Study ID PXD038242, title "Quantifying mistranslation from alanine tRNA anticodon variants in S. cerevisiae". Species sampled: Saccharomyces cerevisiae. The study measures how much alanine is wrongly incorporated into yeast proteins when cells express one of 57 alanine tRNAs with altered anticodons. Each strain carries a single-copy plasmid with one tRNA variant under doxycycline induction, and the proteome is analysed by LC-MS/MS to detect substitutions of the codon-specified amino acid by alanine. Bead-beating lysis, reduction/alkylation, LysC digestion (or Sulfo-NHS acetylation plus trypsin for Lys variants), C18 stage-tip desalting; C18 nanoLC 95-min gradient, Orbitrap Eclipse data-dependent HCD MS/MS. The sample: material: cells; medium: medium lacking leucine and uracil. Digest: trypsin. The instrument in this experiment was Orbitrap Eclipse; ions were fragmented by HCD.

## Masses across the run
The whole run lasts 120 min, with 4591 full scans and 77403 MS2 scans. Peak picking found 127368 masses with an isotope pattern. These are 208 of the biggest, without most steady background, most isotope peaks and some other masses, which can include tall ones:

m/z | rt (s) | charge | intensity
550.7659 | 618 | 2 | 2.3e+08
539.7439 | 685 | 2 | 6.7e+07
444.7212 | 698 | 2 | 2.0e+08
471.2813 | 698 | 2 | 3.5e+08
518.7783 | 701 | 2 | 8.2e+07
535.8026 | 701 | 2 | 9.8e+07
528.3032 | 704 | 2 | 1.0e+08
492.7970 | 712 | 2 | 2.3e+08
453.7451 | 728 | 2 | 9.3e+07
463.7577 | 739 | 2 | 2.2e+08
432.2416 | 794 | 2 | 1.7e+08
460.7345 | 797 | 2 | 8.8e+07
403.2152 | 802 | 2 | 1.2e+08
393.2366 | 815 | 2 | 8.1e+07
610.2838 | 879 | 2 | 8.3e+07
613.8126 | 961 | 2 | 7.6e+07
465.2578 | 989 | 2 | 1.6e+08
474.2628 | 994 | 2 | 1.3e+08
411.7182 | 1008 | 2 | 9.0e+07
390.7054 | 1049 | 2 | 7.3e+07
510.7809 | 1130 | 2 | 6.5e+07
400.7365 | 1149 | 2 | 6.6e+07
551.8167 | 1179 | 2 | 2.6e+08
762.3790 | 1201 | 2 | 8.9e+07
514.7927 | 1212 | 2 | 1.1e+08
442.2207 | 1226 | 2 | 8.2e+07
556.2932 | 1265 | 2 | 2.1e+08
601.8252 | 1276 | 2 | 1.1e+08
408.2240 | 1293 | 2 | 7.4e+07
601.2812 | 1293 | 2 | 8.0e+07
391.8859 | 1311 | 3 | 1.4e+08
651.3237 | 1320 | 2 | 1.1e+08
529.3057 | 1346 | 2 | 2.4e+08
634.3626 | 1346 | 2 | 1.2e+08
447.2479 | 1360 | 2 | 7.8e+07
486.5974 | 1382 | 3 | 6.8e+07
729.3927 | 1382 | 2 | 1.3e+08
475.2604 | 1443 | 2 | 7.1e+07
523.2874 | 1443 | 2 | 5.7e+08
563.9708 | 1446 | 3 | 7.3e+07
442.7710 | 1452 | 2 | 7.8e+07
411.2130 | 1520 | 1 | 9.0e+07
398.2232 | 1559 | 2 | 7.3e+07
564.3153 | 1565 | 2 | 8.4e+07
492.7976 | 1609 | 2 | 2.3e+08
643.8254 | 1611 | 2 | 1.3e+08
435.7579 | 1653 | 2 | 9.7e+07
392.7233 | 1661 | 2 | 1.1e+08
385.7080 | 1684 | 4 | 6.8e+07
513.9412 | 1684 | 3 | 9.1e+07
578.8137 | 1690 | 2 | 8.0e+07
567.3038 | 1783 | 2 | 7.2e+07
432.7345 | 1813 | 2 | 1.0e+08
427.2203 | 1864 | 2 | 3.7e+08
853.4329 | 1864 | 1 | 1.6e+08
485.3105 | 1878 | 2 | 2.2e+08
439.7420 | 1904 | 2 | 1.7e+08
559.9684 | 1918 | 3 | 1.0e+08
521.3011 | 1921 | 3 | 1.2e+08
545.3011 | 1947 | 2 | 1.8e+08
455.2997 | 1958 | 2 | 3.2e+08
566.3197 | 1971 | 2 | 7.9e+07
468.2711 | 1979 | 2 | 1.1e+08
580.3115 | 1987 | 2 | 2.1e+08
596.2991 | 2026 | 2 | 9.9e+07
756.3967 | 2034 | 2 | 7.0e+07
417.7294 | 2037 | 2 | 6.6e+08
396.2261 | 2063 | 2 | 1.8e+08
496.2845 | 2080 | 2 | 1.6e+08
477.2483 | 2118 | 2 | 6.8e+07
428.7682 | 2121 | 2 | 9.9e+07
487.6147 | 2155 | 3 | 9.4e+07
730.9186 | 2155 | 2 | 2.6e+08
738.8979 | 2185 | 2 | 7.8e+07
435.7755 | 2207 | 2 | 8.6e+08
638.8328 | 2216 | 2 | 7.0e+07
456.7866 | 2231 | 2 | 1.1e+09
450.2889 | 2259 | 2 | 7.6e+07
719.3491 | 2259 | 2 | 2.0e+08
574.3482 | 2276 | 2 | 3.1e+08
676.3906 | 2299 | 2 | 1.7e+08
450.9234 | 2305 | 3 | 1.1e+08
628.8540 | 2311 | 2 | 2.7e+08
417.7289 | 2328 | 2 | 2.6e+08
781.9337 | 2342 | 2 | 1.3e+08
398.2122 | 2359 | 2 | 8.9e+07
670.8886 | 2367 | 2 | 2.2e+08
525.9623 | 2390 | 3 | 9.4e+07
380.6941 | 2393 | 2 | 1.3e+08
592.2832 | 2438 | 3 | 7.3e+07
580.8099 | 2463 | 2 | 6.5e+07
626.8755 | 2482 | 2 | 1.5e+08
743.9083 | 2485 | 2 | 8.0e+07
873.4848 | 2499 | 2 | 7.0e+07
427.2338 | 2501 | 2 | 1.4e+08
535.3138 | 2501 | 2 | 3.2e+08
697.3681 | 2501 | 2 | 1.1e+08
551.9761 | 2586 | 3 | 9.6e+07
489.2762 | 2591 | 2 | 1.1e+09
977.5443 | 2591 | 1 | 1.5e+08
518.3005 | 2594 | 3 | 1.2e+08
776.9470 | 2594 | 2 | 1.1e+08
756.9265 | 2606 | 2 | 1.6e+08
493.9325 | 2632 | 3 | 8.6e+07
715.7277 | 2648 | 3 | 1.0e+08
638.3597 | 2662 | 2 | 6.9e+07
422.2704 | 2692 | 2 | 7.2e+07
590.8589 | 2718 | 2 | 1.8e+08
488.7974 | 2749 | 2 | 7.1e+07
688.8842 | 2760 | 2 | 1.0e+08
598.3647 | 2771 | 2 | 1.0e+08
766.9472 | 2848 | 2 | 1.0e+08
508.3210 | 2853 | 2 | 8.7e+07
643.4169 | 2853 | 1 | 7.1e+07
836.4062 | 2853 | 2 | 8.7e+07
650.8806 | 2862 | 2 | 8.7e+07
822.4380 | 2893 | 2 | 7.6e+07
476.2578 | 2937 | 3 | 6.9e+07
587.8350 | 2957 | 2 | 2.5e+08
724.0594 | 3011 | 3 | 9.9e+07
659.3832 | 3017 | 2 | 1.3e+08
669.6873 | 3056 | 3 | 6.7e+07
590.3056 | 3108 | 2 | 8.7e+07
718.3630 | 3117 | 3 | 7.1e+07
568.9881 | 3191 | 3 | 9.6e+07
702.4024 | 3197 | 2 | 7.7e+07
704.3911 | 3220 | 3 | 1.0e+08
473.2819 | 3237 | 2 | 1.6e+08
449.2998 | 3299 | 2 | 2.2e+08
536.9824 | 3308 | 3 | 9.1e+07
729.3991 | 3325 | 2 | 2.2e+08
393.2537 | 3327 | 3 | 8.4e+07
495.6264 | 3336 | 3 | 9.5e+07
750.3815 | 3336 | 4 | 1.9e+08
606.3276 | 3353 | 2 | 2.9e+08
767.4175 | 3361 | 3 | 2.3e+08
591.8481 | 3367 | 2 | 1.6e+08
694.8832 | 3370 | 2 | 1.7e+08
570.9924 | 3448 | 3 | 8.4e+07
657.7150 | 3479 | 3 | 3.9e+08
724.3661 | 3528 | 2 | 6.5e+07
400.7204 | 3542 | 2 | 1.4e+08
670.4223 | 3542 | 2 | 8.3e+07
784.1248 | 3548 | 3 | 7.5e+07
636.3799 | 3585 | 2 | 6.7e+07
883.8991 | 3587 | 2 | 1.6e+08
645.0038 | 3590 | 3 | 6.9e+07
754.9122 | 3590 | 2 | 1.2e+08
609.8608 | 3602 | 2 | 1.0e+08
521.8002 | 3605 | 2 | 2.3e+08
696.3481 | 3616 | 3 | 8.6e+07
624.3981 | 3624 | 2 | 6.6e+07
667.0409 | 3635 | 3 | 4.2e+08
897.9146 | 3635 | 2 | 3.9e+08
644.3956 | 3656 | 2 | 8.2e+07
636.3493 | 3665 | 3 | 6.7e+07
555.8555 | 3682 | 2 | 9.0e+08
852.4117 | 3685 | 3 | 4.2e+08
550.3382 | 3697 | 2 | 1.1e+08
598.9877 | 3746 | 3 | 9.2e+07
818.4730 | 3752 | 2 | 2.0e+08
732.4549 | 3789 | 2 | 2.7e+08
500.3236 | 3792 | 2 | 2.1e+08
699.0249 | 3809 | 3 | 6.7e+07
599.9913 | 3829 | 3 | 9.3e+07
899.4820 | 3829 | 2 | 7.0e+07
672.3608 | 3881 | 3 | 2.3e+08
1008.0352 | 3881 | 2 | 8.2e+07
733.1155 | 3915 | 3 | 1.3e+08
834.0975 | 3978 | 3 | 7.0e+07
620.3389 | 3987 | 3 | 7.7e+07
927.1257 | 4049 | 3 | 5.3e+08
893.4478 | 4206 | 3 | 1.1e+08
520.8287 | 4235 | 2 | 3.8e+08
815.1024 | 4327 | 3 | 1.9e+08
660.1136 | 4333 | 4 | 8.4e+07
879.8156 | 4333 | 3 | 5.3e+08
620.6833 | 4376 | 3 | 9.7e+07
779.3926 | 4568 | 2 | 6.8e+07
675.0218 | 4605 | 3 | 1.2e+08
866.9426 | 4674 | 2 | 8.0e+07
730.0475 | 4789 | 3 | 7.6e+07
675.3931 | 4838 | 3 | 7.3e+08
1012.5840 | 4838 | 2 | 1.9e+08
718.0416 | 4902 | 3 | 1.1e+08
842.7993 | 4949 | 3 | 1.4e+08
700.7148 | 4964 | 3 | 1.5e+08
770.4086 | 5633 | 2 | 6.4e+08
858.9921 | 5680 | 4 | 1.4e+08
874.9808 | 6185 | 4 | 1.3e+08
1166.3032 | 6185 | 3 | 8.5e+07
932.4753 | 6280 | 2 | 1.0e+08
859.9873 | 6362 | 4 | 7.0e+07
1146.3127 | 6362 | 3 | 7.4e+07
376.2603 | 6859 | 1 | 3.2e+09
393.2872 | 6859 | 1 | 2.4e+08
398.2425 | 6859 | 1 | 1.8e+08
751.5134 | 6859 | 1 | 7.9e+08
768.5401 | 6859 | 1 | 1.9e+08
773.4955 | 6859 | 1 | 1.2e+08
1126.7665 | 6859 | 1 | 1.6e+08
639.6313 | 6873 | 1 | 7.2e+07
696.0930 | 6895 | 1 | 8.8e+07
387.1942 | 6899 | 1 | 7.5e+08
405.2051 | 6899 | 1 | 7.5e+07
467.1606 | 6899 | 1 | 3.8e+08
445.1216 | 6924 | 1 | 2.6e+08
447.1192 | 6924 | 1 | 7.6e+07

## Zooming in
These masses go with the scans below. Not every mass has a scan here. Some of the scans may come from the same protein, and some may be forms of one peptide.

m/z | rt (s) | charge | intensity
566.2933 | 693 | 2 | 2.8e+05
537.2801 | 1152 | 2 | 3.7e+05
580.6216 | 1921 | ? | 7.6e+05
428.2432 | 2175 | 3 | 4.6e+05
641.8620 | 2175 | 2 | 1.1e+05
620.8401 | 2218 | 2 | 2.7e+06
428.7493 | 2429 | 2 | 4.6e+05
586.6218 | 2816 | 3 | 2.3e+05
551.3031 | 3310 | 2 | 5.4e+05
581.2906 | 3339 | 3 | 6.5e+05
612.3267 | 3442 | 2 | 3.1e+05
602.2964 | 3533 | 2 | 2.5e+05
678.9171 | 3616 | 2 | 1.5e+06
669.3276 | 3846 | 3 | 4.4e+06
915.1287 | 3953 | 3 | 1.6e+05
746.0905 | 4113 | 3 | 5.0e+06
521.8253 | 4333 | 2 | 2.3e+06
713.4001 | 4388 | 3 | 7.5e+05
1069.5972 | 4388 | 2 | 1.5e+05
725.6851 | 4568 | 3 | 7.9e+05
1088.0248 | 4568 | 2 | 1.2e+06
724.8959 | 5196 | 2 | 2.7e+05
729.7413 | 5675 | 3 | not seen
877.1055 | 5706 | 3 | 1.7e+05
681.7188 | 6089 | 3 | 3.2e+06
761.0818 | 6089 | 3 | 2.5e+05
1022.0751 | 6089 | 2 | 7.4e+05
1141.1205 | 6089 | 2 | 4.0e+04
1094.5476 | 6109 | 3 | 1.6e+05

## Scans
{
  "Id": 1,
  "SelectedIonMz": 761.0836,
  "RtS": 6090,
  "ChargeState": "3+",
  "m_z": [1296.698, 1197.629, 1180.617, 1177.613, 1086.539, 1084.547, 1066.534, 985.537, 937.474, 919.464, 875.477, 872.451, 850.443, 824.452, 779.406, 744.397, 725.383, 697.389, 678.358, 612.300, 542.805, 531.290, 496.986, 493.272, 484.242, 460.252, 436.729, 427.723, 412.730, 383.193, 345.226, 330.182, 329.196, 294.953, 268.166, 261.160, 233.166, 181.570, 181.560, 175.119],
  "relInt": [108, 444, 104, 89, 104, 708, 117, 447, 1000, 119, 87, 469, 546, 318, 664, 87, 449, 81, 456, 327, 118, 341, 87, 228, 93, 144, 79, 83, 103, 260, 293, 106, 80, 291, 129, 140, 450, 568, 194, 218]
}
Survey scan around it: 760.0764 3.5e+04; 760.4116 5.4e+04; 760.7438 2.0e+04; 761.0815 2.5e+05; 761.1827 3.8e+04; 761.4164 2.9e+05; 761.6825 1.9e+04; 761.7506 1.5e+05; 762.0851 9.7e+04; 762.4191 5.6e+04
Putative peptide: FLPK[+42.0106]DTQLVLFSATFADAVR
Estimated probability: 98%
From: ATP-dependent RNA helicase DBP5 (DBP5, P20449)
Assignments: 937.474: y9; 1084.547: y10; 779.406: y7; 850.443: y8; 872.451: b7; 678.358: y6; 233.166: a2; 725.383: int. PK[+42.0106]DTQL; 985.537: b8; 1197.629: y11; 531.290: y5; 612.300: int. PK[+42.0106]DTQ; 345.226: y3; 383.193: int. PK[+42.0106]D; 493.272: b8++; 175.119: y1; 460.252: y4; 261.160: b2; 268.166: int. PK[+42.0106]; 919.464: y9-H2O; 542.805: b9++; 1066.534: y10-H2O; 1296.698: y12; 484.242: int. PK[+42.0106]DT; 744.397: b6; 427.723: b7-H2O++; 436.729: b7++

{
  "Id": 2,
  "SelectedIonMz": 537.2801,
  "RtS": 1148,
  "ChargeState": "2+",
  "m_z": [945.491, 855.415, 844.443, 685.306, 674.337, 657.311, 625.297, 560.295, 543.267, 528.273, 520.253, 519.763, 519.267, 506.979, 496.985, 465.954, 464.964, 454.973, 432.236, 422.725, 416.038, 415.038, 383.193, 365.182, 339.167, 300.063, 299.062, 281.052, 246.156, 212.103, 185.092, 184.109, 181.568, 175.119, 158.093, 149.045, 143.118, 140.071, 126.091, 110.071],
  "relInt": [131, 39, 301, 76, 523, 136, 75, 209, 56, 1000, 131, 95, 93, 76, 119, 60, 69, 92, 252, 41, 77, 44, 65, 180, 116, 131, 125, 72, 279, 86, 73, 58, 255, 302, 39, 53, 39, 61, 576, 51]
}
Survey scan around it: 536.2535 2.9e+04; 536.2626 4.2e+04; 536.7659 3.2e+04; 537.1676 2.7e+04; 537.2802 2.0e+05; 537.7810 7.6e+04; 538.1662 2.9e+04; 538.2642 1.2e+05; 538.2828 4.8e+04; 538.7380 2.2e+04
Putative peptide: QTK[+42.0106]NQWAR
Estimated probability: 99%
From: Protein GMH1 (GMH1, P36125)
Assignments: 528.273: precursor-H2O++; 126.091: immonium K(ac)-NH3; 674.337: y5; 175.119: y1; 844.443: y6; 246.156: y2; 432.236: y3; 560.295: y4; 657.311: y5-NH3; 945.491: y7; 212.103: b2-H2O; 625.297: b5-NH3; 383.193: b3-NH3; 543.267: y4-NH3; 422.725: y6++; 143.118: immonium K(ac); 158.093: y1-NH3

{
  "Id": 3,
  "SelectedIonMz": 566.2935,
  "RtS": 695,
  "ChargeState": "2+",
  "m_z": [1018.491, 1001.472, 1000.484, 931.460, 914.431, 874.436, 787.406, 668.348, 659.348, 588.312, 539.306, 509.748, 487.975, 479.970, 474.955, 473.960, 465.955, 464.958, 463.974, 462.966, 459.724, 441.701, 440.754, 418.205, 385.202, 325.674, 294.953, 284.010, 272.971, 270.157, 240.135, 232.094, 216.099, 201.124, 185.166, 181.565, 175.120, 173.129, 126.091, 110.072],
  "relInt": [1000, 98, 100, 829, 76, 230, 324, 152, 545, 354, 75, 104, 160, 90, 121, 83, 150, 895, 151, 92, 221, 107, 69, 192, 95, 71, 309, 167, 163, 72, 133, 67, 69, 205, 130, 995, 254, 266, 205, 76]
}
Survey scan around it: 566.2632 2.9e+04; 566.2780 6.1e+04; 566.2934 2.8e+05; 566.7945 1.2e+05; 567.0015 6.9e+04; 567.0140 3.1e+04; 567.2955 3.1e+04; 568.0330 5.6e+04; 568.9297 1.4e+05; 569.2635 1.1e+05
Putative peptide: ISGSQAK[+42.0106]NER
Estimated probability: 99%
From: Protein MPA43 (MPA43, P53583)
Assignments: 1018.491: y9; 931.460: y8; 659.348: y5; 588.312: y4; 787.406: y6; 173.129: a2; 175.120: y1; 874.436: y7; 126.091: immonium K(ac)-NH3; 201.124: b2; 418.205: y3; 240.135: b3-H2O; 509.748: y9++; 1000.484: y9-H2O; 1001.472: y9-NH3; 385.202: y6-H2O++; 914.431: y8-NH3; 216.099: int. SQ; 232.094: int. SGS

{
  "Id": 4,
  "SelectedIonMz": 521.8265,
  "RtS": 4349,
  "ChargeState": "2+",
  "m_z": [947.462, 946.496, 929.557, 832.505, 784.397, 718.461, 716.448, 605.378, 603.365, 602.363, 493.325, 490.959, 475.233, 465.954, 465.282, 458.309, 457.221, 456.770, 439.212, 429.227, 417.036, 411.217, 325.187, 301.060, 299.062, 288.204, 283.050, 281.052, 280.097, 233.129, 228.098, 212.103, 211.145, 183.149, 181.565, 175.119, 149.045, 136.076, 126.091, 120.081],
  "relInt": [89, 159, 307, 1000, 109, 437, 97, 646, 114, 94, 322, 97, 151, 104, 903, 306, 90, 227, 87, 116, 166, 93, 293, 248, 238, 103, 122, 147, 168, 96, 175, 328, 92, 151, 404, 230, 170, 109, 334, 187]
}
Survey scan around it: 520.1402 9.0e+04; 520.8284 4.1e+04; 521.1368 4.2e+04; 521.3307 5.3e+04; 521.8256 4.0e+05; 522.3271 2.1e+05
Putative peptide: LPNLFK[+42.0106]LR
Estimated probability: 99%
From: Prolyl 3,4-dihydroxylase TPA1 (TPA1, P40032)
Assignments: 832.505: y6; 465.282: y7++; 605.378: y4; 718.461: y5; 126.091: immonium K(ac)-NH3; 212.103: int. PN; 929.557: y7; 458.309: y3; 325.187: b3; 175.119: y1; 456.770: y7-NH3++; 120.081: immonium F; 183.149: a2; 288.204: y2; 211.145: b2

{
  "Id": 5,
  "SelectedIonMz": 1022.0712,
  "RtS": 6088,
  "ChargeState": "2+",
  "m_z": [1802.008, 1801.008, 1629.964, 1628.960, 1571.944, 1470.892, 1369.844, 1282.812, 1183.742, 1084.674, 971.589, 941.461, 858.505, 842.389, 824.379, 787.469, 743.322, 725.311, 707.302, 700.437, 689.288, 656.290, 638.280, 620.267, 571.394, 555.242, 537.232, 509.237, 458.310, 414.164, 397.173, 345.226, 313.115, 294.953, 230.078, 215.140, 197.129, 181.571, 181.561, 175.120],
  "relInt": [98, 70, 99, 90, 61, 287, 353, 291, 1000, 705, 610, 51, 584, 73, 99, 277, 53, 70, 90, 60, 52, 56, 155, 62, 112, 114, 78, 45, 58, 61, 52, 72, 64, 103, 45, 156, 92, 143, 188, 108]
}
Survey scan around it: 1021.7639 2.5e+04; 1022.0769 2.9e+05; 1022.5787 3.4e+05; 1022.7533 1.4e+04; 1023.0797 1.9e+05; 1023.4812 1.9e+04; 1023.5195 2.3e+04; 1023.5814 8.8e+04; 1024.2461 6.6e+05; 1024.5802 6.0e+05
Putative peptide: EIGDGTTSVVIIASELLK[+42.0106]R
Estimated probability: 99%
From: T-complex protein 1 subunit alpha (TCP1, P12612)
Assignments: 1183.742: y10; 1084.674: y9; 971.589: y8; 858.505: y7; 1369.844: y12; 1282.812: y11; 1470.892: y13; 787.469: y6; 215.140: a2; 555.242: b6-H2O; 571.394: y4; 175.120: y1; 1629.964: y15 isotope; 1802.008: y17 isotope; 1628.960: y15; 842.389: b9-H2O; 345.226: y2; 1801.008: y17; 1571.944: y14; 700.437: y5; 458.310: y3; 656.290: b7-H2O; 743.322: b8-H2O; 397.173: b4-H2O; 941.461: b10-H2O; 230.078: int. GDG

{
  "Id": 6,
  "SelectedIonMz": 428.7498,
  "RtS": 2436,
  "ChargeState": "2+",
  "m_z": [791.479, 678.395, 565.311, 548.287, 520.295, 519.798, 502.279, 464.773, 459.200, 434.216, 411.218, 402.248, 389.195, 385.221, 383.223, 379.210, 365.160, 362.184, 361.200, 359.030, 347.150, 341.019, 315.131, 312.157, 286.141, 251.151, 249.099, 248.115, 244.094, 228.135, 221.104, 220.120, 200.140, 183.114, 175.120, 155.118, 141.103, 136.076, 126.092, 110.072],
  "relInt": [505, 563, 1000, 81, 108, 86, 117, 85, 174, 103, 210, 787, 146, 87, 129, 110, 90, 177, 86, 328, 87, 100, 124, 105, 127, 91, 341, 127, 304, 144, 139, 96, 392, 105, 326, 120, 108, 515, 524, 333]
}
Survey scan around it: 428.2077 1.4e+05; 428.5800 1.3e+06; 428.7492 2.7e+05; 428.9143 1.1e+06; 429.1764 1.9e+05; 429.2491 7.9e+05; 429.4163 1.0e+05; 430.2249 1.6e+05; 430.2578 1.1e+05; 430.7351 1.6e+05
Putative peptide: no reliable match

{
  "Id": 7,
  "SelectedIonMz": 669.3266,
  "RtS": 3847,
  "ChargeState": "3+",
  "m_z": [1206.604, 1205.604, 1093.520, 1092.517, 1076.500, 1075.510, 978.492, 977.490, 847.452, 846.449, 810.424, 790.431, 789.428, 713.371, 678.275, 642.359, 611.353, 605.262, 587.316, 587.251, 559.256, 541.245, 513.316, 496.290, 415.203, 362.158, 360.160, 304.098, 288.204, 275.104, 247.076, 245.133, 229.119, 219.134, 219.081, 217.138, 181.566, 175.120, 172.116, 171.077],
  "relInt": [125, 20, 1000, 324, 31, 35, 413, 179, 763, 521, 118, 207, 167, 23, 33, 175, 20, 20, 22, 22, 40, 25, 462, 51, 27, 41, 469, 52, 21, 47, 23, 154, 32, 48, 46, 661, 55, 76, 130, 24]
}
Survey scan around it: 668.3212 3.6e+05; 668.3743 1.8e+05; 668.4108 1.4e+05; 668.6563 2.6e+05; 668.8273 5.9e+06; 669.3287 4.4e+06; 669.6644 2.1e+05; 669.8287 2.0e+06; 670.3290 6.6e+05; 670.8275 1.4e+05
Putative peptide: [+42.0106]-SYLPTYSNDLPAGPQGQR
Estimated probability: 60%
From: Protein GMH1 (GMH1, P36125), if the peptide is right
Assignments: 810.424: y8; 175.120: y1; 275.104: b2-H2O; 713.371: y7

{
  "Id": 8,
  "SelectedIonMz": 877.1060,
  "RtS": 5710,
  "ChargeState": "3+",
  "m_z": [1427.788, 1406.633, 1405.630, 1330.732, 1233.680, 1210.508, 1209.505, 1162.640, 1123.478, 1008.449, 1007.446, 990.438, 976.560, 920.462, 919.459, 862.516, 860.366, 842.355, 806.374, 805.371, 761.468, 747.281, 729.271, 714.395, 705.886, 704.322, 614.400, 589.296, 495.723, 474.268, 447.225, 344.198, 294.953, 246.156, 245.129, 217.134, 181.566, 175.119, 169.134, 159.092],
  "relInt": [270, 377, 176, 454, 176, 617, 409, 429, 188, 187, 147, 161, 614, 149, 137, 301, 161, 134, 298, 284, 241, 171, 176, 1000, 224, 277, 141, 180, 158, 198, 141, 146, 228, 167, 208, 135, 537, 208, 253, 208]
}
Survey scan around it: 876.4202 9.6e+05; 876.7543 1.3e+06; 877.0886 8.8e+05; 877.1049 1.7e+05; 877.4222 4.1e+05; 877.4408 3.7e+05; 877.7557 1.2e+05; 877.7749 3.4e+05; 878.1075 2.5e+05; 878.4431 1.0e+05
Putative peptide: ADDSGDSVLINDPPAWNTFNLVLR
Estimated probability: 90%
From: Prolyl 3,4-dihydroxylase TPA1 (TPA1, P40032)
Assignments: 714.395: y12++; 976.560: y8; 1330.732: y11; 1162.640: y9; 862.516: y7; 1427.788: y12; 761.468: y6; 705.886: y12-NH3++; 175.119: y1; 159.092: immonium W; 729.271: b8-H2O; 1233.680: y10; 747.281: b8; 860.366: b9; 614.400: y5; 842.355: b9-H2O

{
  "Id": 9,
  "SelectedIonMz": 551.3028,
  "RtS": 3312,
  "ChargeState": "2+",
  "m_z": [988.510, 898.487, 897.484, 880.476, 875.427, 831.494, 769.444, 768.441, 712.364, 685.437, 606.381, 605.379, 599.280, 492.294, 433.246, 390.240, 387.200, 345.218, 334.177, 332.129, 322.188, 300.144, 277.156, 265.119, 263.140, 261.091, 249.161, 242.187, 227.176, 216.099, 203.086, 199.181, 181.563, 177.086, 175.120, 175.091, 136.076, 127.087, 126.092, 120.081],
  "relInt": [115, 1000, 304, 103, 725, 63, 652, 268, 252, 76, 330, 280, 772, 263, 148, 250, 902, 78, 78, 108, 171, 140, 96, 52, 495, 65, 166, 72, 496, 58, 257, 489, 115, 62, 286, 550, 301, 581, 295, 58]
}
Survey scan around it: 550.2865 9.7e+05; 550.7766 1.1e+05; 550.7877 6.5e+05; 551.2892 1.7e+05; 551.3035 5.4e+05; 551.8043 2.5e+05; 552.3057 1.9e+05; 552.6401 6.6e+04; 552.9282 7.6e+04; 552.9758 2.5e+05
Putative peptide: ILYLPDPDR
Estimated probability: 99%
From: Prolyl 3,4-dihydroxylase TPA1 (TPA1, P40032)
Assignments: 387.200: y3; 599.280: y5; 875.427: y7; 227.176: b2; 199.181: a2; 136.076: immonium Y; 175.120: y1; 712.364: y6; 390.240: b3; 249.161: int. LY-CO; 300.144: y5++; 988.510: y8; 277.156: int. LY

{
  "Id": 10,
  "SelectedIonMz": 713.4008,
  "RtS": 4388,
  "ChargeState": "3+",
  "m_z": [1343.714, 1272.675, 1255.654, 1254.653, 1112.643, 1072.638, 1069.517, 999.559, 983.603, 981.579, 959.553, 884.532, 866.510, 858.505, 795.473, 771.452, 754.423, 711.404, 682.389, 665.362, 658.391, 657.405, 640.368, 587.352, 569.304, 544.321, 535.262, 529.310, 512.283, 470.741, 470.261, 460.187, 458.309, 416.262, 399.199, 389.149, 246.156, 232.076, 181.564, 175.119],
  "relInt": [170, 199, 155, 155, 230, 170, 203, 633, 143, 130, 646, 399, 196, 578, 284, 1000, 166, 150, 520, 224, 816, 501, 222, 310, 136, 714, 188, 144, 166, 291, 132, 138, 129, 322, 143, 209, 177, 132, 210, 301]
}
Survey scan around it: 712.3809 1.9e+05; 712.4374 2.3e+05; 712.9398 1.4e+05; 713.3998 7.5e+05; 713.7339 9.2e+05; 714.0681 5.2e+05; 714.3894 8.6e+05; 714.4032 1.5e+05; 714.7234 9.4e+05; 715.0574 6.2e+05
Putative peptide: IAGGNVK[+42.0106]IAC[+57.0215]LDLNLQK[+42.0106]AR
Estimated probability: 90%
From: T-complex protein 1 subunit alpha (TCP1, P12612)
Assignments: 771.452: y6; 544.321: y4; 999.559: y8; 682.389: b7; 657.405: y5; 884.532: y7; 416.262: y3; 175.119: y1; 795.473: b8; 1112.643: y9; 665.362: b7-NH3; 389.149: int. C[+57.0215]LD; 1272.675: y10; 866.510: b9; 246.156: y2; 1343.714: y11; 512.283: b6; 754.423: y6-NH3; 1254.653: b12; 1255.654: y10-NH3; 460.187: int. AC[+57.0215]LD; 232.076: int. AC[+57.0215]

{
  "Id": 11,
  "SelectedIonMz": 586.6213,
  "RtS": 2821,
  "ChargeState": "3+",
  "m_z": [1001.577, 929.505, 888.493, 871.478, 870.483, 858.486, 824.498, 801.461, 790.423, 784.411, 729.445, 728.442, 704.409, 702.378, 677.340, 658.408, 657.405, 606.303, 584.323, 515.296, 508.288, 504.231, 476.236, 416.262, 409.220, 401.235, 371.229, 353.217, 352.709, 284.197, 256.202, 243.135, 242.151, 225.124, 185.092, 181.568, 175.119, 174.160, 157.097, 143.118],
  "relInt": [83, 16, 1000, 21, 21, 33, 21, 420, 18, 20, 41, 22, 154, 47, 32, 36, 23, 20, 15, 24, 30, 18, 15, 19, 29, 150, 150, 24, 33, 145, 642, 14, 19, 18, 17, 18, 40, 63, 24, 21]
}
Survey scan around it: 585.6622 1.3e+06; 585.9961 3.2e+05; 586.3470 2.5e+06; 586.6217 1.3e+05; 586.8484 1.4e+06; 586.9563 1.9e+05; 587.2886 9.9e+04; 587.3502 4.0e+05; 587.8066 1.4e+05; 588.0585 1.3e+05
Putative peptide: FRPGM[+15.9949]DFTLATK[+42.0106]C[+57.0215]R
Estimated probability: 90%
From: Prolyl 3,4-dihydroxylase TPA1 (TPA1, P40032)
Assignments: 175.119: y1; 677.340: y5; 143.118: immonium K(ac); 606.303: y4; 790.423: y6

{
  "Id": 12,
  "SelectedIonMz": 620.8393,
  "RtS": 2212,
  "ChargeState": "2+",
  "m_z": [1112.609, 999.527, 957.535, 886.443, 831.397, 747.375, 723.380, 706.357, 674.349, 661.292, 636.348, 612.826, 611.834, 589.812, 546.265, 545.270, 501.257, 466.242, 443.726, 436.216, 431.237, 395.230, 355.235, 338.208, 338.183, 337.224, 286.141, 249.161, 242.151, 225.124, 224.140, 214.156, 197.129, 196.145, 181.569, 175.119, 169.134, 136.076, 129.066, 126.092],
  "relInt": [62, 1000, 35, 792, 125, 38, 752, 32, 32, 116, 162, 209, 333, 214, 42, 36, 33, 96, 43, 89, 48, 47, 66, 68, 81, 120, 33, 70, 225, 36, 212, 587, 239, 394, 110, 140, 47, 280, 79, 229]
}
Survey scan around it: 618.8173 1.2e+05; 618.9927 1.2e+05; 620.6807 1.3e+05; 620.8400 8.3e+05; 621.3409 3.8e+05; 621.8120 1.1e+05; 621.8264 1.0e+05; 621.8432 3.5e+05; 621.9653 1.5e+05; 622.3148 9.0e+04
Putative peptide: QILYSK[+42.0106]QYR
Estimated probability: 99%
From: Prolyl 3,4-dihydroxylase TPA1 (TPA1, P40032)
Assignments: 999.527: y7; 886.443: y6; 723.380: y5; 214.156: a2; 611.834: precursor-H2O++; 136.076: immonium Y; 126.092: immonium K(ac)-NH3; 242.151: b2; 224.140: b2-H2O; 636.348: y4; 175.119: y1; 337.224: b3-H2O; 466.242: y3; 338.183: y2; 338.208: b3-NH3; 355.235: b3; 1112.609: y8; 443.726: y6++; 225.124: b2-NH3; 706.357: y5-NH3

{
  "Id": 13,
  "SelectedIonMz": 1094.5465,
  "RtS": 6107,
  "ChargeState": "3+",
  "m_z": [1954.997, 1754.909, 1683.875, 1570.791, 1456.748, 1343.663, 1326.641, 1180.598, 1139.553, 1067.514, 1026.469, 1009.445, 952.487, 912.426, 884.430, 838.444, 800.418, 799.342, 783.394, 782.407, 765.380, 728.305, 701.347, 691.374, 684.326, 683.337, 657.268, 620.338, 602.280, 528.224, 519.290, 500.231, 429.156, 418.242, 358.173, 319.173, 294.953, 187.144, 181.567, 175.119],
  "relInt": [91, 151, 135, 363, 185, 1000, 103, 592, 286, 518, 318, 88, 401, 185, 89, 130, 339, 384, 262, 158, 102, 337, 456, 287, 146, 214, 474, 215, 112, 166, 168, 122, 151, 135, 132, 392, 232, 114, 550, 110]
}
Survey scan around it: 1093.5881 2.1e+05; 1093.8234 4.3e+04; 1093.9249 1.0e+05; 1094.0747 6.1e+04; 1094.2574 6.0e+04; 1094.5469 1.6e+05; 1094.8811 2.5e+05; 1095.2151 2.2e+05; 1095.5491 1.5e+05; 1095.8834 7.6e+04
Putative peptide: TLESGNVVPGGGC[+57.0215]VEAALNIYLDNFATTVGSR
Estimated probability: 99%
From: T-complex protein 1 subunit alpha (TCP1, P12612)
Assignments: 1343.663: y12; 1180.598: y11; 1067.514: y10; 701.347: b7; 952.487: y9; 319.173: y3; 1570.791: y14; 800.418: b8; 691.374: y7; 783.394: b8-NH3; 620.338: y6; 683.337: b7-H2O; 1456.748: y13; 519.290: y5; 528.224: int. PGGGC[+57.0215]V; 782.407: b8-H2O; 429.156: int. PGGGC[+57.0215]; 1754.909: y16; 684.326: b7-NH3; 1683.875: y15; 418.242: y4; 358.173: int. SGNV; 838.444: y8; 187.144: a2; 602.280: b6; 175.119: y1; 1326.641: y12-NH3; 1954.997: y18

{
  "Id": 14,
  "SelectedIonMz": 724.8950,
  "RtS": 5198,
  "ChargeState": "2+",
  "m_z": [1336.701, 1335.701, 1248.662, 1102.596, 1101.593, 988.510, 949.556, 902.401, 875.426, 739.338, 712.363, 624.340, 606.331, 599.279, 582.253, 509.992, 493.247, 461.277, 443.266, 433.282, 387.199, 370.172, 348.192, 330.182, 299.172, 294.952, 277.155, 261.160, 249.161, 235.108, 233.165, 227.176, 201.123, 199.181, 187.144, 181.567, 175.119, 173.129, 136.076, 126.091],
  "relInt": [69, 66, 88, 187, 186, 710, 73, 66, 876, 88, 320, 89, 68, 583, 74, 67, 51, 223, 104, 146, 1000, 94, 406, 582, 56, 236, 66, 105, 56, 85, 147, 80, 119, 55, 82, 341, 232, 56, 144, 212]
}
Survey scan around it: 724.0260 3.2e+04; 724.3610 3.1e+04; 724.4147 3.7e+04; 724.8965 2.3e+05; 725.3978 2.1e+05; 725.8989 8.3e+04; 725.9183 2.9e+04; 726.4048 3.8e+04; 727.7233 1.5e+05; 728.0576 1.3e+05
Relative to scan 9, the neutral mass is about 347.18 Da heavier. Recurring here: scan 9's y1, y3, y5, y6, y7 and y8.
Putative peptide: ISFILYLPDPDR
Estimated probability: 99%
From: Prolyl 3,4-dihydroxylase TPA1 (TPA1, P40032)
Assignments: 387.199: y3; 875.426: y7; 988.510: y8; 599.279: y5; 330.182: b3-H2O; 348.192: b3; 712.363: y6; 175.119: y1; 461.277: b4; 1102.596: y9 isotope; 1101.593: y9; 233.165: int. FI-CO; 433.282: a4; 136.076: immonium Y; 201.123: b2; 261.160: int. FI; 443.266: b4-H2O; 370.172: y3-NH3; 1248.662: y10; 235.108: int. SF; 227.176: int. IL; 582.253: y5-NH3; 1336.701: y11 isotope; 277.155: int. LY; 1335.701: y11; 173.129: a2; 249.161: int. LY-CO; 199.181: int. IL-CO

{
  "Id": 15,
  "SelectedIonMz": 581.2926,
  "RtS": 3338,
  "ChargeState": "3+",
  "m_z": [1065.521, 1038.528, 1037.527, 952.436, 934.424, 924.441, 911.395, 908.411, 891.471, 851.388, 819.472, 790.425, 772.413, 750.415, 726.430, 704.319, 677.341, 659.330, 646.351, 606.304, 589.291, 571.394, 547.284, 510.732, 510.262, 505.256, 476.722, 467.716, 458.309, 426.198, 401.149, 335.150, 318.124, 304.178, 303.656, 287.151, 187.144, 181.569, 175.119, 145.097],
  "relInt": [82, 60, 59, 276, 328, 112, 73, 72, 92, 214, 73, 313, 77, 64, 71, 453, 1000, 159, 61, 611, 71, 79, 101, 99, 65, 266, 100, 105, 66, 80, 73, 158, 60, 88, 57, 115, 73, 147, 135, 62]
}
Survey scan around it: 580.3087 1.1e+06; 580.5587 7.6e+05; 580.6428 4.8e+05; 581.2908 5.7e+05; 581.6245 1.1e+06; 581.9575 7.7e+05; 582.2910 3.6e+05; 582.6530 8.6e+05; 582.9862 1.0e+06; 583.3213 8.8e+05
Against scan 11, the neutral mass is about 15.99 Da lighter. The peaks in common include scan 11's y1, y4, y5 and y6.
Putative peptide: FRPGMDFTLATK[+42.0106]C[+57.0215]R
Estimated probability: 99%
From: Prolyl 3,4-dihydroxylase TPA1 (TPA1, P40032)
Assignments: 677.341: y5; 606.304: y4; 704.319: b6; 934.424: b8-H2O; 790.425: y6; 952.436: b8; 505.256: y3; 851.388: b7; 659.330: y5-H2O; 335.150: y2; 175.119: y1; 287.151: b2-NH3; 924.441: a8; 467.716: b8-H2O++; 476.722: b8++; 891.471: y7; 304.178: b2; 1065.521: b9; 426.198: b7++; 772.413: y6-H2O; 401.149: int. PGMD; 589.291: b5; 1038.528: a9 isotope; 318.124: y2-NH3; 1037.527: a9; 303.656: y4++

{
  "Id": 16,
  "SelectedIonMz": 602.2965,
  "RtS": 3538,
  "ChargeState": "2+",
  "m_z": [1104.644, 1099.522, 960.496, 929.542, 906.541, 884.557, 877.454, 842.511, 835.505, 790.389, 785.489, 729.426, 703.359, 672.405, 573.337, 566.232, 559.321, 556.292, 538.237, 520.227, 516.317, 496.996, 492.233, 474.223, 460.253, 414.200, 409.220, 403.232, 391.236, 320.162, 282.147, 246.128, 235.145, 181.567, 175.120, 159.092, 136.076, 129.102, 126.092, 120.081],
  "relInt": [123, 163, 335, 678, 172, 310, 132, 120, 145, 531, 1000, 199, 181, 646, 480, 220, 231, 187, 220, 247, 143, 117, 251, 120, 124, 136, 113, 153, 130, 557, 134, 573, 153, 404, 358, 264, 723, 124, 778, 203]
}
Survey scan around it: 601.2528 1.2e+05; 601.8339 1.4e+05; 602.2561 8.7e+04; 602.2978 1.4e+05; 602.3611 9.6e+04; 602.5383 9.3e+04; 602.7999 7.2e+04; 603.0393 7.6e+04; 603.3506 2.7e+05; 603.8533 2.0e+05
Putative peptide: NEK[+42.0106]SFFFSR
Estimated probability: 99%
From: F-box protein HRT3 (HRT3, Q12347)
Assignments: 126.092: immonium K(ac)-NH3; 790.389: y6; 175.120: y1; 960.496: y7; 120.081: immonium F; 556.292: y4; 703.359: y5; 414.200: b3; 409.220: y3

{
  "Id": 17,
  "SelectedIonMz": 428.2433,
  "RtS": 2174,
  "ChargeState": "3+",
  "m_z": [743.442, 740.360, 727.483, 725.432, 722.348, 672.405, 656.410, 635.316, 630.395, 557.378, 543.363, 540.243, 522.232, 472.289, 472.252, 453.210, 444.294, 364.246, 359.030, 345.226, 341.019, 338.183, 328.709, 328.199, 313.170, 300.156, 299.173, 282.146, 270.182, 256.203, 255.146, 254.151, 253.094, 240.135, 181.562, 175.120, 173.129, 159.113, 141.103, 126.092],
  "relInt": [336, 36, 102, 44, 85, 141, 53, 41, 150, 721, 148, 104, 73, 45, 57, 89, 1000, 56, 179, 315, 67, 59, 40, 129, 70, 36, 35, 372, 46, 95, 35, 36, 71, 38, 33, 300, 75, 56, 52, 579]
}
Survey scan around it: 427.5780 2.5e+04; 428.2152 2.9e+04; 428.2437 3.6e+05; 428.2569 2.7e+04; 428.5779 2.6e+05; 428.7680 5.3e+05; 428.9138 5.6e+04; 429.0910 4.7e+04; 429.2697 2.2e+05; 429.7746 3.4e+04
Putative peptide: SLHDSLSVVK[+42.0106]R
Estimated probability: 99%
From: T-complex protein 1 subunit alpha (TCP1, P12612)
Assignments: 444.294: y3; 126.092: immonium K(ac)-NH3; 345.226: y2; 175.120: y1; 630.395: y5; 543.363: y4; 328.199: y2-NH3; 540.243: b5; 453.210: b4; 722.348: b7-H2O; 173.129: a2; 522.232: b5-H2O; 253.094: int. HD; 338.183: b3; 270.182: int. VK[+42.0106]; 635.316: b6-H2O; 740.360: b7

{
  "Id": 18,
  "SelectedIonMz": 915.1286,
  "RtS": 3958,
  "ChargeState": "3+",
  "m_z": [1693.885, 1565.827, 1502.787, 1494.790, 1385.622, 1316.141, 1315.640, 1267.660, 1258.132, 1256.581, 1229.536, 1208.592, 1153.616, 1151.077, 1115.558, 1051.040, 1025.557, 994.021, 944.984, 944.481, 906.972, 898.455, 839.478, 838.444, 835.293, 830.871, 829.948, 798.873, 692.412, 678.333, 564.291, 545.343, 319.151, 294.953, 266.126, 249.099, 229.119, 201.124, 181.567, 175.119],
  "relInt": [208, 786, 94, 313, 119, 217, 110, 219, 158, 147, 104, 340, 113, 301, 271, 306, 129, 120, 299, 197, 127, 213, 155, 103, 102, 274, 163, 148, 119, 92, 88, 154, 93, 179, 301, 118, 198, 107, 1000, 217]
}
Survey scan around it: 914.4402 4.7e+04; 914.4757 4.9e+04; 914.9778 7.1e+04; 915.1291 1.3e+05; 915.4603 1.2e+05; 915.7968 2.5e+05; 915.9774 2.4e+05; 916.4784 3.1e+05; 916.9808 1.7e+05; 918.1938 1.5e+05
Putative peptide: IDVDAENVNDRPLFQSVEK[+42.0106]VEER
Estimated probability: 99%
From: Golgi apyrase (YND1, P40009)
Assignments: 1208.592: y20++; 1051.040: y17++; 1151.077: y19++; 944.984: y15++ isotope; 1115.558: y18++; 1316.141: y22++ isotope; 175.119: y1; 229.119: b2; 944.481: y15++; 829.948: y13++; 1258.132: y21++; 994.021: y16++; 1315.640: y22++; 201.124: a2; 1502.787: y12; 564.291: y9-H2O++

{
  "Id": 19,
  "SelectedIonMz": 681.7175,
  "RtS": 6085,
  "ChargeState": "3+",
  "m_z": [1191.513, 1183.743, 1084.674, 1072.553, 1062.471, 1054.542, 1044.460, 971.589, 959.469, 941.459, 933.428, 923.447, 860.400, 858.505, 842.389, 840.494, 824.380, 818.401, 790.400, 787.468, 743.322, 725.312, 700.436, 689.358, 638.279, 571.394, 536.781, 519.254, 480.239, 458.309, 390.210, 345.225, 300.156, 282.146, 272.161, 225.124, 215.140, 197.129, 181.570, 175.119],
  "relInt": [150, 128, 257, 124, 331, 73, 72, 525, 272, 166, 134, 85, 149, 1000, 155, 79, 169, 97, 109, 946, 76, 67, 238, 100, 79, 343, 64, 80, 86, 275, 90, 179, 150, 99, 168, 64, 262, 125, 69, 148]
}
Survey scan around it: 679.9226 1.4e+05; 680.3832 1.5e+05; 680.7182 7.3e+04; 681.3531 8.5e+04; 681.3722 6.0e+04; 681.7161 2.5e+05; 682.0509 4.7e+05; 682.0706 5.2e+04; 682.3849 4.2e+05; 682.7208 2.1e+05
Same neutral mass as scan 5, at another charge and at about the same time. Recurring here: that scan's y3, y4, y5, y6, y7, y8, y9 and y10.
Putative peptide: EIGDGTTSVVIIASELLK[+42.0106]R
Estimated probability: 99%
From: T-complex protein 1 subunit alpha (TCP1, P12612)
Assignments: 858.505: y7; 787.468: y6; 971.589: y8; 571.394: y4; 458.309: y3; 959.469: b10; 215.140: a2; 1084.674: y9; 700.436: y5; 345.225: y2; 272.161: a3; 941.459: b10-H2O; 842.389: b9-H2O; 300.156: b3; 860.400: b9; 175.119: y1; 1183.743: y10; 1072.553: b11; 282.146: b3-H2O; 840.494: y7-H2O; 743.322: b8-H2O; 1054.542: b11-H2O; 225.124: b2-H2O

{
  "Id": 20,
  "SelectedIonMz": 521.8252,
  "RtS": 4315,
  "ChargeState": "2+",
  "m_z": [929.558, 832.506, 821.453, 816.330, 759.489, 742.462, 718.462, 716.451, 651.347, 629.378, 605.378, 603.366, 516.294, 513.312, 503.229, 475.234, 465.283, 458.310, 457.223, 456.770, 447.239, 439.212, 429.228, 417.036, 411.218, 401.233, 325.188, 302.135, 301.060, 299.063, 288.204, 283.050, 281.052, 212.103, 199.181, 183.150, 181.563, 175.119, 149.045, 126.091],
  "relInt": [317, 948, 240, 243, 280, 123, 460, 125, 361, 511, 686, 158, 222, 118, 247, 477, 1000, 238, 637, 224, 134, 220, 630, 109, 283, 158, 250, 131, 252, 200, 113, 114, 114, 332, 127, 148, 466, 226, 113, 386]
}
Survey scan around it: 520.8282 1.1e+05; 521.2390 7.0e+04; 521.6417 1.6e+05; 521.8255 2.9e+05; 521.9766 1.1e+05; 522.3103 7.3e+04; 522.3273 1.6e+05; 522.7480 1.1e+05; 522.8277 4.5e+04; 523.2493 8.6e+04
The same precursor as scan 4. Shared peaks include that scan's y1, y2, y3, y4, y5, y6, y7 and y7++.
Putative peptide: LPNLFK[+42.0106]LR
Estimated probability: 99%
From: Prolyl 3,4-dihydroxylase TPA1 (TPA1, P40032)
Assignments: 465.283: y7++; 832.506: y6; 605.378: y4; 718.462: y5; 126.091: immonium K(ac)-NH3; 929.558: y7; 325.188: b3; 458.310: y3; 175.119: y1; 456.770: y7-NH3++; 183.150: a2; 513.312: precursor-NH3++; 288.204: y2

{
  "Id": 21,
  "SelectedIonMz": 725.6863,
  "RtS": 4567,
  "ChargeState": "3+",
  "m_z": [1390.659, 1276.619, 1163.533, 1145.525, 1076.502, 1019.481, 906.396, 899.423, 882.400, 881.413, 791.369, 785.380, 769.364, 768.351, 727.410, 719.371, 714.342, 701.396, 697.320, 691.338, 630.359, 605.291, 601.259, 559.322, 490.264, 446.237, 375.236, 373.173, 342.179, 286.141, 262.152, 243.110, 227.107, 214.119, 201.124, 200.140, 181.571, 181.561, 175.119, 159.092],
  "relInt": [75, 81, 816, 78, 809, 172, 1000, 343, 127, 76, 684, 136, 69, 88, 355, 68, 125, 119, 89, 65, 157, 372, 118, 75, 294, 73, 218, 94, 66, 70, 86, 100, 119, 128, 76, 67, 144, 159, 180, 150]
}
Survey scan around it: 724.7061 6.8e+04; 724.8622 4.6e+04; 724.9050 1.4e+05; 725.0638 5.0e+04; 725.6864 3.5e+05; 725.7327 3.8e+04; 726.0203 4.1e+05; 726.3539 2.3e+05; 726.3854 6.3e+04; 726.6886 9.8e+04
Putative peptide: VNQSGDLANLSGLDWDDLSR
Estimated probability: 99%
From: Prolyl 3,4-dihydroxylase TPA1 (TPA1, P40032)
Assignments: 906.396: y7; 1163.533: y10; 1076.502: y9; 791.369: y6; 605.291: y5; 899.423: b9; 490.264: y4; 375.236: y3; 175.119: y1; 1019.481: y8; 159.092: immonium W; 785.380: b8; 214.119: b2; 882.400: b9-NH3; 714.342: b7; 601.259: b6; 243.110: int. NQ; 373.173: int. SGDL; 697.320: b7-NH3; 768.351: b8-NH3; 262.152: y2; 1276.619: y11; 1145.525: y10-H2O; 201.124: int. LS; 881.413: b9-H2O; 1390.659: y12; 286.141: int. GDL; 342.179: b3

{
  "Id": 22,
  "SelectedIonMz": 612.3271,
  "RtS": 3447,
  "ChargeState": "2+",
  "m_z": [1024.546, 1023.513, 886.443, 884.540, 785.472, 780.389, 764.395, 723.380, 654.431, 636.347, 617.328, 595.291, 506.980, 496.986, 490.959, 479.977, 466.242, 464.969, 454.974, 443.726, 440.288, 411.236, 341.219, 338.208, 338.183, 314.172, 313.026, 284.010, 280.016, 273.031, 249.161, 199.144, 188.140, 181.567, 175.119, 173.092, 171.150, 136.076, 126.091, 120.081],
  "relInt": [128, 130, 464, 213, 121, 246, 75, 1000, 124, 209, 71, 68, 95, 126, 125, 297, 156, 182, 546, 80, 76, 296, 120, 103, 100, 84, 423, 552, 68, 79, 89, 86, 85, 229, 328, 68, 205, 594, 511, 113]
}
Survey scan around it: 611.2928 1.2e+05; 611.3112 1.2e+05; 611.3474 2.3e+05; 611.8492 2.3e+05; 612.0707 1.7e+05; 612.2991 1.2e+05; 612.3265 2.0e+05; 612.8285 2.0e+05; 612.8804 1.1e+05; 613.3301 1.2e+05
Relative to scan 12, the neutral mass is about 17.02 Da lighter. Recurring here: that scan's y1, y2, y3, y4, y5, y6 and y6++. Moved by the same mass: scan 12's b3 to 338.208.
Putative peptide: [-17.0265]-QILYSK[+42.0106]QYR
Estimated probability: 99%
From: Prolyl 3,4-dihydroxylase TPA1 (TPA1, P40032)
Assignments: 723.380: y5; 136.076: immonium Y; 126.091: immonium K(ac)-NH3; 886.443: y6; 175.119: y1; 636.347: y4; 466.242: y3; 338.208: b3; 338.183: y2; 443.726: y6++

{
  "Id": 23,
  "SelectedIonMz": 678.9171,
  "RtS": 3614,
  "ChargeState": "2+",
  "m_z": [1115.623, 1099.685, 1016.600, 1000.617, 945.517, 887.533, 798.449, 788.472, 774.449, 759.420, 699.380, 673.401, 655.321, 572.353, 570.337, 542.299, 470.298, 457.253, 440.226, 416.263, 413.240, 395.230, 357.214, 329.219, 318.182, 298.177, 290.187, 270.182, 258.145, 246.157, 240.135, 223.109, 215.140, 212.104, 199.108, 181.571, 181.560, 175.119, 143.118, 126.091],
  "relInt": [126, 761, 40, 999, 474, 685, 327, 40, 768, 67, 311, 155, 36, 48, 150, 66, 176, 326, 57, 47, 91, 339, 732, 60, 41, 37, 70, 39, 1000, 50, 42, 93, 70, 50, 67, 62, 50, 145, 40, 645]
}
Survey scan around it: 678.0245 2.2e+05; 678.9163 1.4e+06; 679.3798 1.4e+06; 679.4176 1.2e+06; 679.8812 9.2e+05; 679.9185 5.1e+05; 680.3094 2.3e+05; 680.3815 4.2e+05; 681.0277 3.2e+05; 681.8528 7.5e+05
Putative peptide: SK[+42.0106]VLITTNVLAR
Estimated probability: 98%
From: ATP-dependent RNA helicase DBP5 (DBP5, P20449)
Assignments: 258.145: b2; 1000.617: y9; 774.449: y7; 1099.685: y10; 357.214: b3; 887.533: y8; 126.091: immonium K(ac)-NH3; 470.298: b4; 673.401: y6; 175.119: y1; 215.140: int. IT; 329.219: a3; 246.157: y2; 572.353: y5; 240.135: b2-H2O; 143.118: immonium K(ac); 270.182: int. K[+42.0106]V

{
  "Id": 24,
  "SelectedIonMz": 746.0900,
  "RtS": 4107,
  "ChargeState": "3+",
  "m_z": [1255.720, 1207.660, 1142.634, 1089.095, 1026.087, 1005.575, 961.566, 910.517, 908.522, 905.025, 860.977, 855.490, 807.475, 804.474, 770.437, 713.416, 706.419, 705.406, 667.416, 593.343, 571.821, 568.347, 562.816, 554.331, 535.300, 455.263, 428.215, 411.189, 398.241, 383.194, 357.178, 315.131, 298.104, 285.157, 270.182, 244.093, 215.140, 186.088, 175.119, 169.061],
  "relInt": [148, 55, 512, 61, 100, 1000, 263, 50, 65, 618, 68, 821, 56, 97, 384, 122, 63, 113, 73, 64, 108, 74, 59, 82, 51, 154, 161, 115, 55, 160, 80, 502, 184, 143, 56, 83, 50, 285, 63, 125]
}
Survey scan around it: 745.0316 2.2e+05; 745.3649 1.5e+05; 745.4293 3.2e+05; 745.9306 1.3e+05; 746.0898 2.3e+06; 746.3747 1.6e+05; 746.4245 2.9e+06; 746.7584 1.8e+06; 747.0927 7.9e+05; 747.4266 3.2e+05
Putative peptide: ANELVK[+42.0106]NK[+42.0106]IHPTTIITGFR
Estimated probability: 90%
From: T-complex protein 1 subunit alpha (TCP1, P12612)
Assignments: 1005.575: y9; 855.490: y14++; 905.025: y15++; 1142.634: y10; 315.131: b3; 770.437: y13++; 186.088: b2; 961.566: y16++; 298.104: b3-NH3; 428.215: b4; 455.263: int. K[+42.0106]NK[+42.0106]; 1255.720: y11; 285.157: int. K[+42.0106]N; 169.061: b2-NH3; 713.416: y12++; 411.189: b4-NH3; 571.821: y10++; 1026.087: y17++; 244.093: int. NE; 554.331: int. VK[+42.0106]NK[+42.0106]; 357.178: int. NEL; 568.347: int. K[+42.0106]NK[+42.0106]I; 908.522: y8; 593.343: y5; 175.119: y1; 562.816: y10-H2O++; 270.182: int. VK[+42.0106]; 807.475: y7; 398.241: int. NK[+42.0106]I; 535.300: int. NK[+42.0106]IH; 215.140: int. TI

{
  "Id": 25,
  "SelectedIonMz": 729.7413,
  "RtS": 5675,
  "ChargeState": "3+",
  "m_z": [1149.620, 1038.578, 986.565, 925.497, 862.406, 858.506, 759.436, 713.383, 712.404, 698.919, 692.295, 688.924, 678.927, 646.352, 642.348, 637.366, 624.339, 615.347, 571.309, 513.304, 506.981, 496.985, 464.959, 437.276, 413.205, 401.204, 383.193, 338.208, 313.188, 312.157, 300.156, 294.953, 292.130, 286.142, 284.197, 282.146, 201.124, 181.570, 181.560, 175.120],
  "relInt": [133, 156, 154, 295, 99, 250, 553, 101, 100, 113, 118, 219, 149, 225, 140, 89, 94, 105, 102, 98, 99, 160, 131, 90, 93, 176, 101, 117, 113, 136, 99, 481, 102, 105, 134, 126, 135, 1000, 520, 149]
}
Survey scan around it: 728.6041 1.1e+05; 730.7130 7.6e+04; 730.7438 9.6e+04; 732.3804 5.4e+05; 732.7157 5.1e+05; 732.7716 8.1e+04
Putative peptide: K[+42.0106]ILK[+42.0106]DGADIYQVLEQTIR
Estimated probability: 40%
From: Protein MPA43 (MPA43, P53583), if the peptide is right
Assignments: 759.436: y6; 925.497: b8; 858.506: y7; 646.352: y5; 1038.578: b9; 986.565: y8; 175.120: y1; 284.197: b2; 1149.620: y9; 300.156: int. ADI

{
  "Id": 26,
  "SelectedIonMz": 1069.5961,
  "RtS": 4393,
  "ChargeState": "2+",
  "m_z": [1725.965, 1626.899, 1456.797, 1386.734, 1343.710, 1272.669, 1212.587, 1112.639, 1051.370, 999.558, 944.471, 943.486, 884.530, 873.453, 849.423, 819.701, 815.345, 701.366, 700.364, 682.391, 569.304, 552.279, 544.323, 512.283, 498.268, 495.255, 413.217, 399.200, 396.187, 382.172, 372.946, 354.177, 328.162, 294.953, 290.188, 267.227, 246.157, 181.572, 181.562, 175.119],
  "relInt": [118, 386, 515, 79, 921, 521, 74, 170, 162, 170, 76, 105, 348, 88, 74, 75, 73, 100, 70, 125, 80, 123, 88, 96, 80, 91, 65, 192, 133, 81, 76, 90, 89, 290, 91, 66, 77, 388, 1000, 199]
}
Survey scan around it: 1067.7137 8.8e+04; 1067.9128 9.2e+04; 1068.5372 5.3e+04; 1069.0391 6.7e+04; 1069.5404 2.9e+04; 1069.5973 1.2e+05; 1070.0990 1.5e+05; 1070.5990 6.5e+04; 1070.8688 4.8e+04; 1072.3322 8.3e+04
The same neutral mass as scan 10, in a different charge state and at about the same time. Shared peaks include that scan's y1, y2, y4, y7, y8, y9, y10 and y11.
Putative peptide: IAGGNVK[+42.0106]IAC[+57.0215]LDLNLQK[+42.0106]AR
Estimated probability: 90%
From: T-complex protein 1 subunit alpha (TCP1, P12612)
Assignments: 1343.710: y11; 1272.669: y10; 1456.797: y12; 1626.899: y13; 884.530: y7; 175.119: y1; 1112.639: y9; 999.558: y8; 396.187: b5-NH3; 682.391: b7; 1725.965: y14; 512.283: b6; 495.255: b6-NH3; 328.162: int. GGNV; 544.323: y4; 246.157: y2; 413.217: b5

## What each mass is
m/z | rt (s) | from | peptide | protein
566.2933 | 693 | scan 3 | ISGSQAK[+42.0106]NER | MPA43
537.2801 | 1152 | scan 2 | QTK[+42.0106]NQWAR | GMH1
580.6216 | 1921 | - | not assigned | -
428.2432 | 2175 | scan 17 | SLHDSLSVVK[+42.0106]R | TCP1
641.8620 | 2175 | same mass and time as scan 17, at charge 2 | SLHDSLSVVK[+42.0106]R | TCP1
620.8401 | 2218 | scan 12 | QILYSK[+42.0106]QYR | TPA1
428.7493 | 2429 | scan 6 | not assigned | -
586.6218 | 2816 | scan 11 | FRPGM[+15.9949]DFTLATK[+42.0106]C[+57.0215]R | TPA1
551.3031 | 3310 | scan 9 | ILYLPDPDR | TPA1
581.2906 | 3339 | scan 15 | FRPGMDFTLATK[+42.0106]C[+57.0215]R | TPA1
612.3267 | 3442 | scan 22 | [-17.0265]-QILYSK[+42.0106]QYR | TPA1
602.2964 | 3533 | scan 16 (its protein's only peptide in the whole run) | NEK[+42.0106]SFFFSR | HRT3 (rests on one peptide)
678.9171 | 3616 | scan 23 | SK[+42.0106]VLITTNVLAR | DBP5
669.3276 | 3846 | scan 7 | [+42.0106]-SYLPTYSNDLPAGPQGQR (uncertain) | GMH1, if the peptide is right
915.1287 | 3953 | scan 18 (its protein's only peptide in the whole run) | IDVDAENVNDRPLFQSVEK[+42.0106]VEER | YND1 (rests on one peptide)
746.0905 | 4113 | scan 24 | ANELVK[+42.0106]NK[+42.0106]IHPTTIITGFR | TCP1
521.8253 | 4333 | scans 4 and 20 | LPNLFK[+42.0106]LR | TPA1
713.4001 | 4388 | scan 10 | IAGGNVK[+42.0106]IAC[+57.0215]LDLNLQK[+42.0106]AR | TCP1
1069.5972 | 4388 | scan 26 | IAGGNVK[+42.0106]IAC[+57.0215]LDLNLQK[+42.0106]AR | TCP1
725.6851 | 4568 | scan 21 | VNQSGDLANLSGLDWDDLSR | TPA1
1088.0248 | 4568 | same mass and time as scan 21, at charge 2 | VNQSGDLANLSGLDWDDLSR | TPA1
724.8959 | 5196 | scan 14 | ISFILYLPDPDR | TPA1
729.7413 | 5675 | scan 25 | K[+42.0106]ILK[+42.0106]DGADIYQVLEQTIR (only a guess) | MPA43, if the peptide is right
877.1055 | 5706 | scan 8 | ADDSGDSVLINDPPAWNTFNLVLR | TPA1
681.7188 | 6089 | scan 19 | EIGDGTTSVVIIASELLK[+42.0106]R | TCP1
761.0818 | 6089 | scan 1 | FLPK[+42.0106]DTQLVLFSATFADAVR | DBP5
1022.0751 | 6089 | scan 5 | EIGDGTTSVVIIASELLK[+42.0106]R | TCP1
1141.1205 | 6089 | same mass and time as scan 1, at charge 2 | FLPK[+42.0106]DTQLVLFSATFADAVR | DBP5
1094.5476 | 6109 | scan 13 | TLESGNVVPGGGC[+57.0215]VEAALNIYLDNFATTVGSR | TCP1

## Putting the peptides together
- Scans 1 and 23: 2 peptides of ATP-dependent RNA helicase DBP5 (DBP5, P20449). These scans cover residues 260-279 and 381-392 of its 482 residues.
- Scans 4, 8, 9, 11, 12, 14, 15, 20, 21 and 22: 7 peptides of Prolyl 3,4-dihydroxylase TPA1 (TPA1, P40032). These scans cover residues 90-126, 168-179, 505-518 and 581-604 of its 644 residues.
- Scans 5, 10, 13, 17, 19, 24 and 26: 5 peptides of T-complex protein 1 subunit alpha (TCP1, P12612). These scans cover residues 93-130, 237-255 and 401-443 of its 559 residues.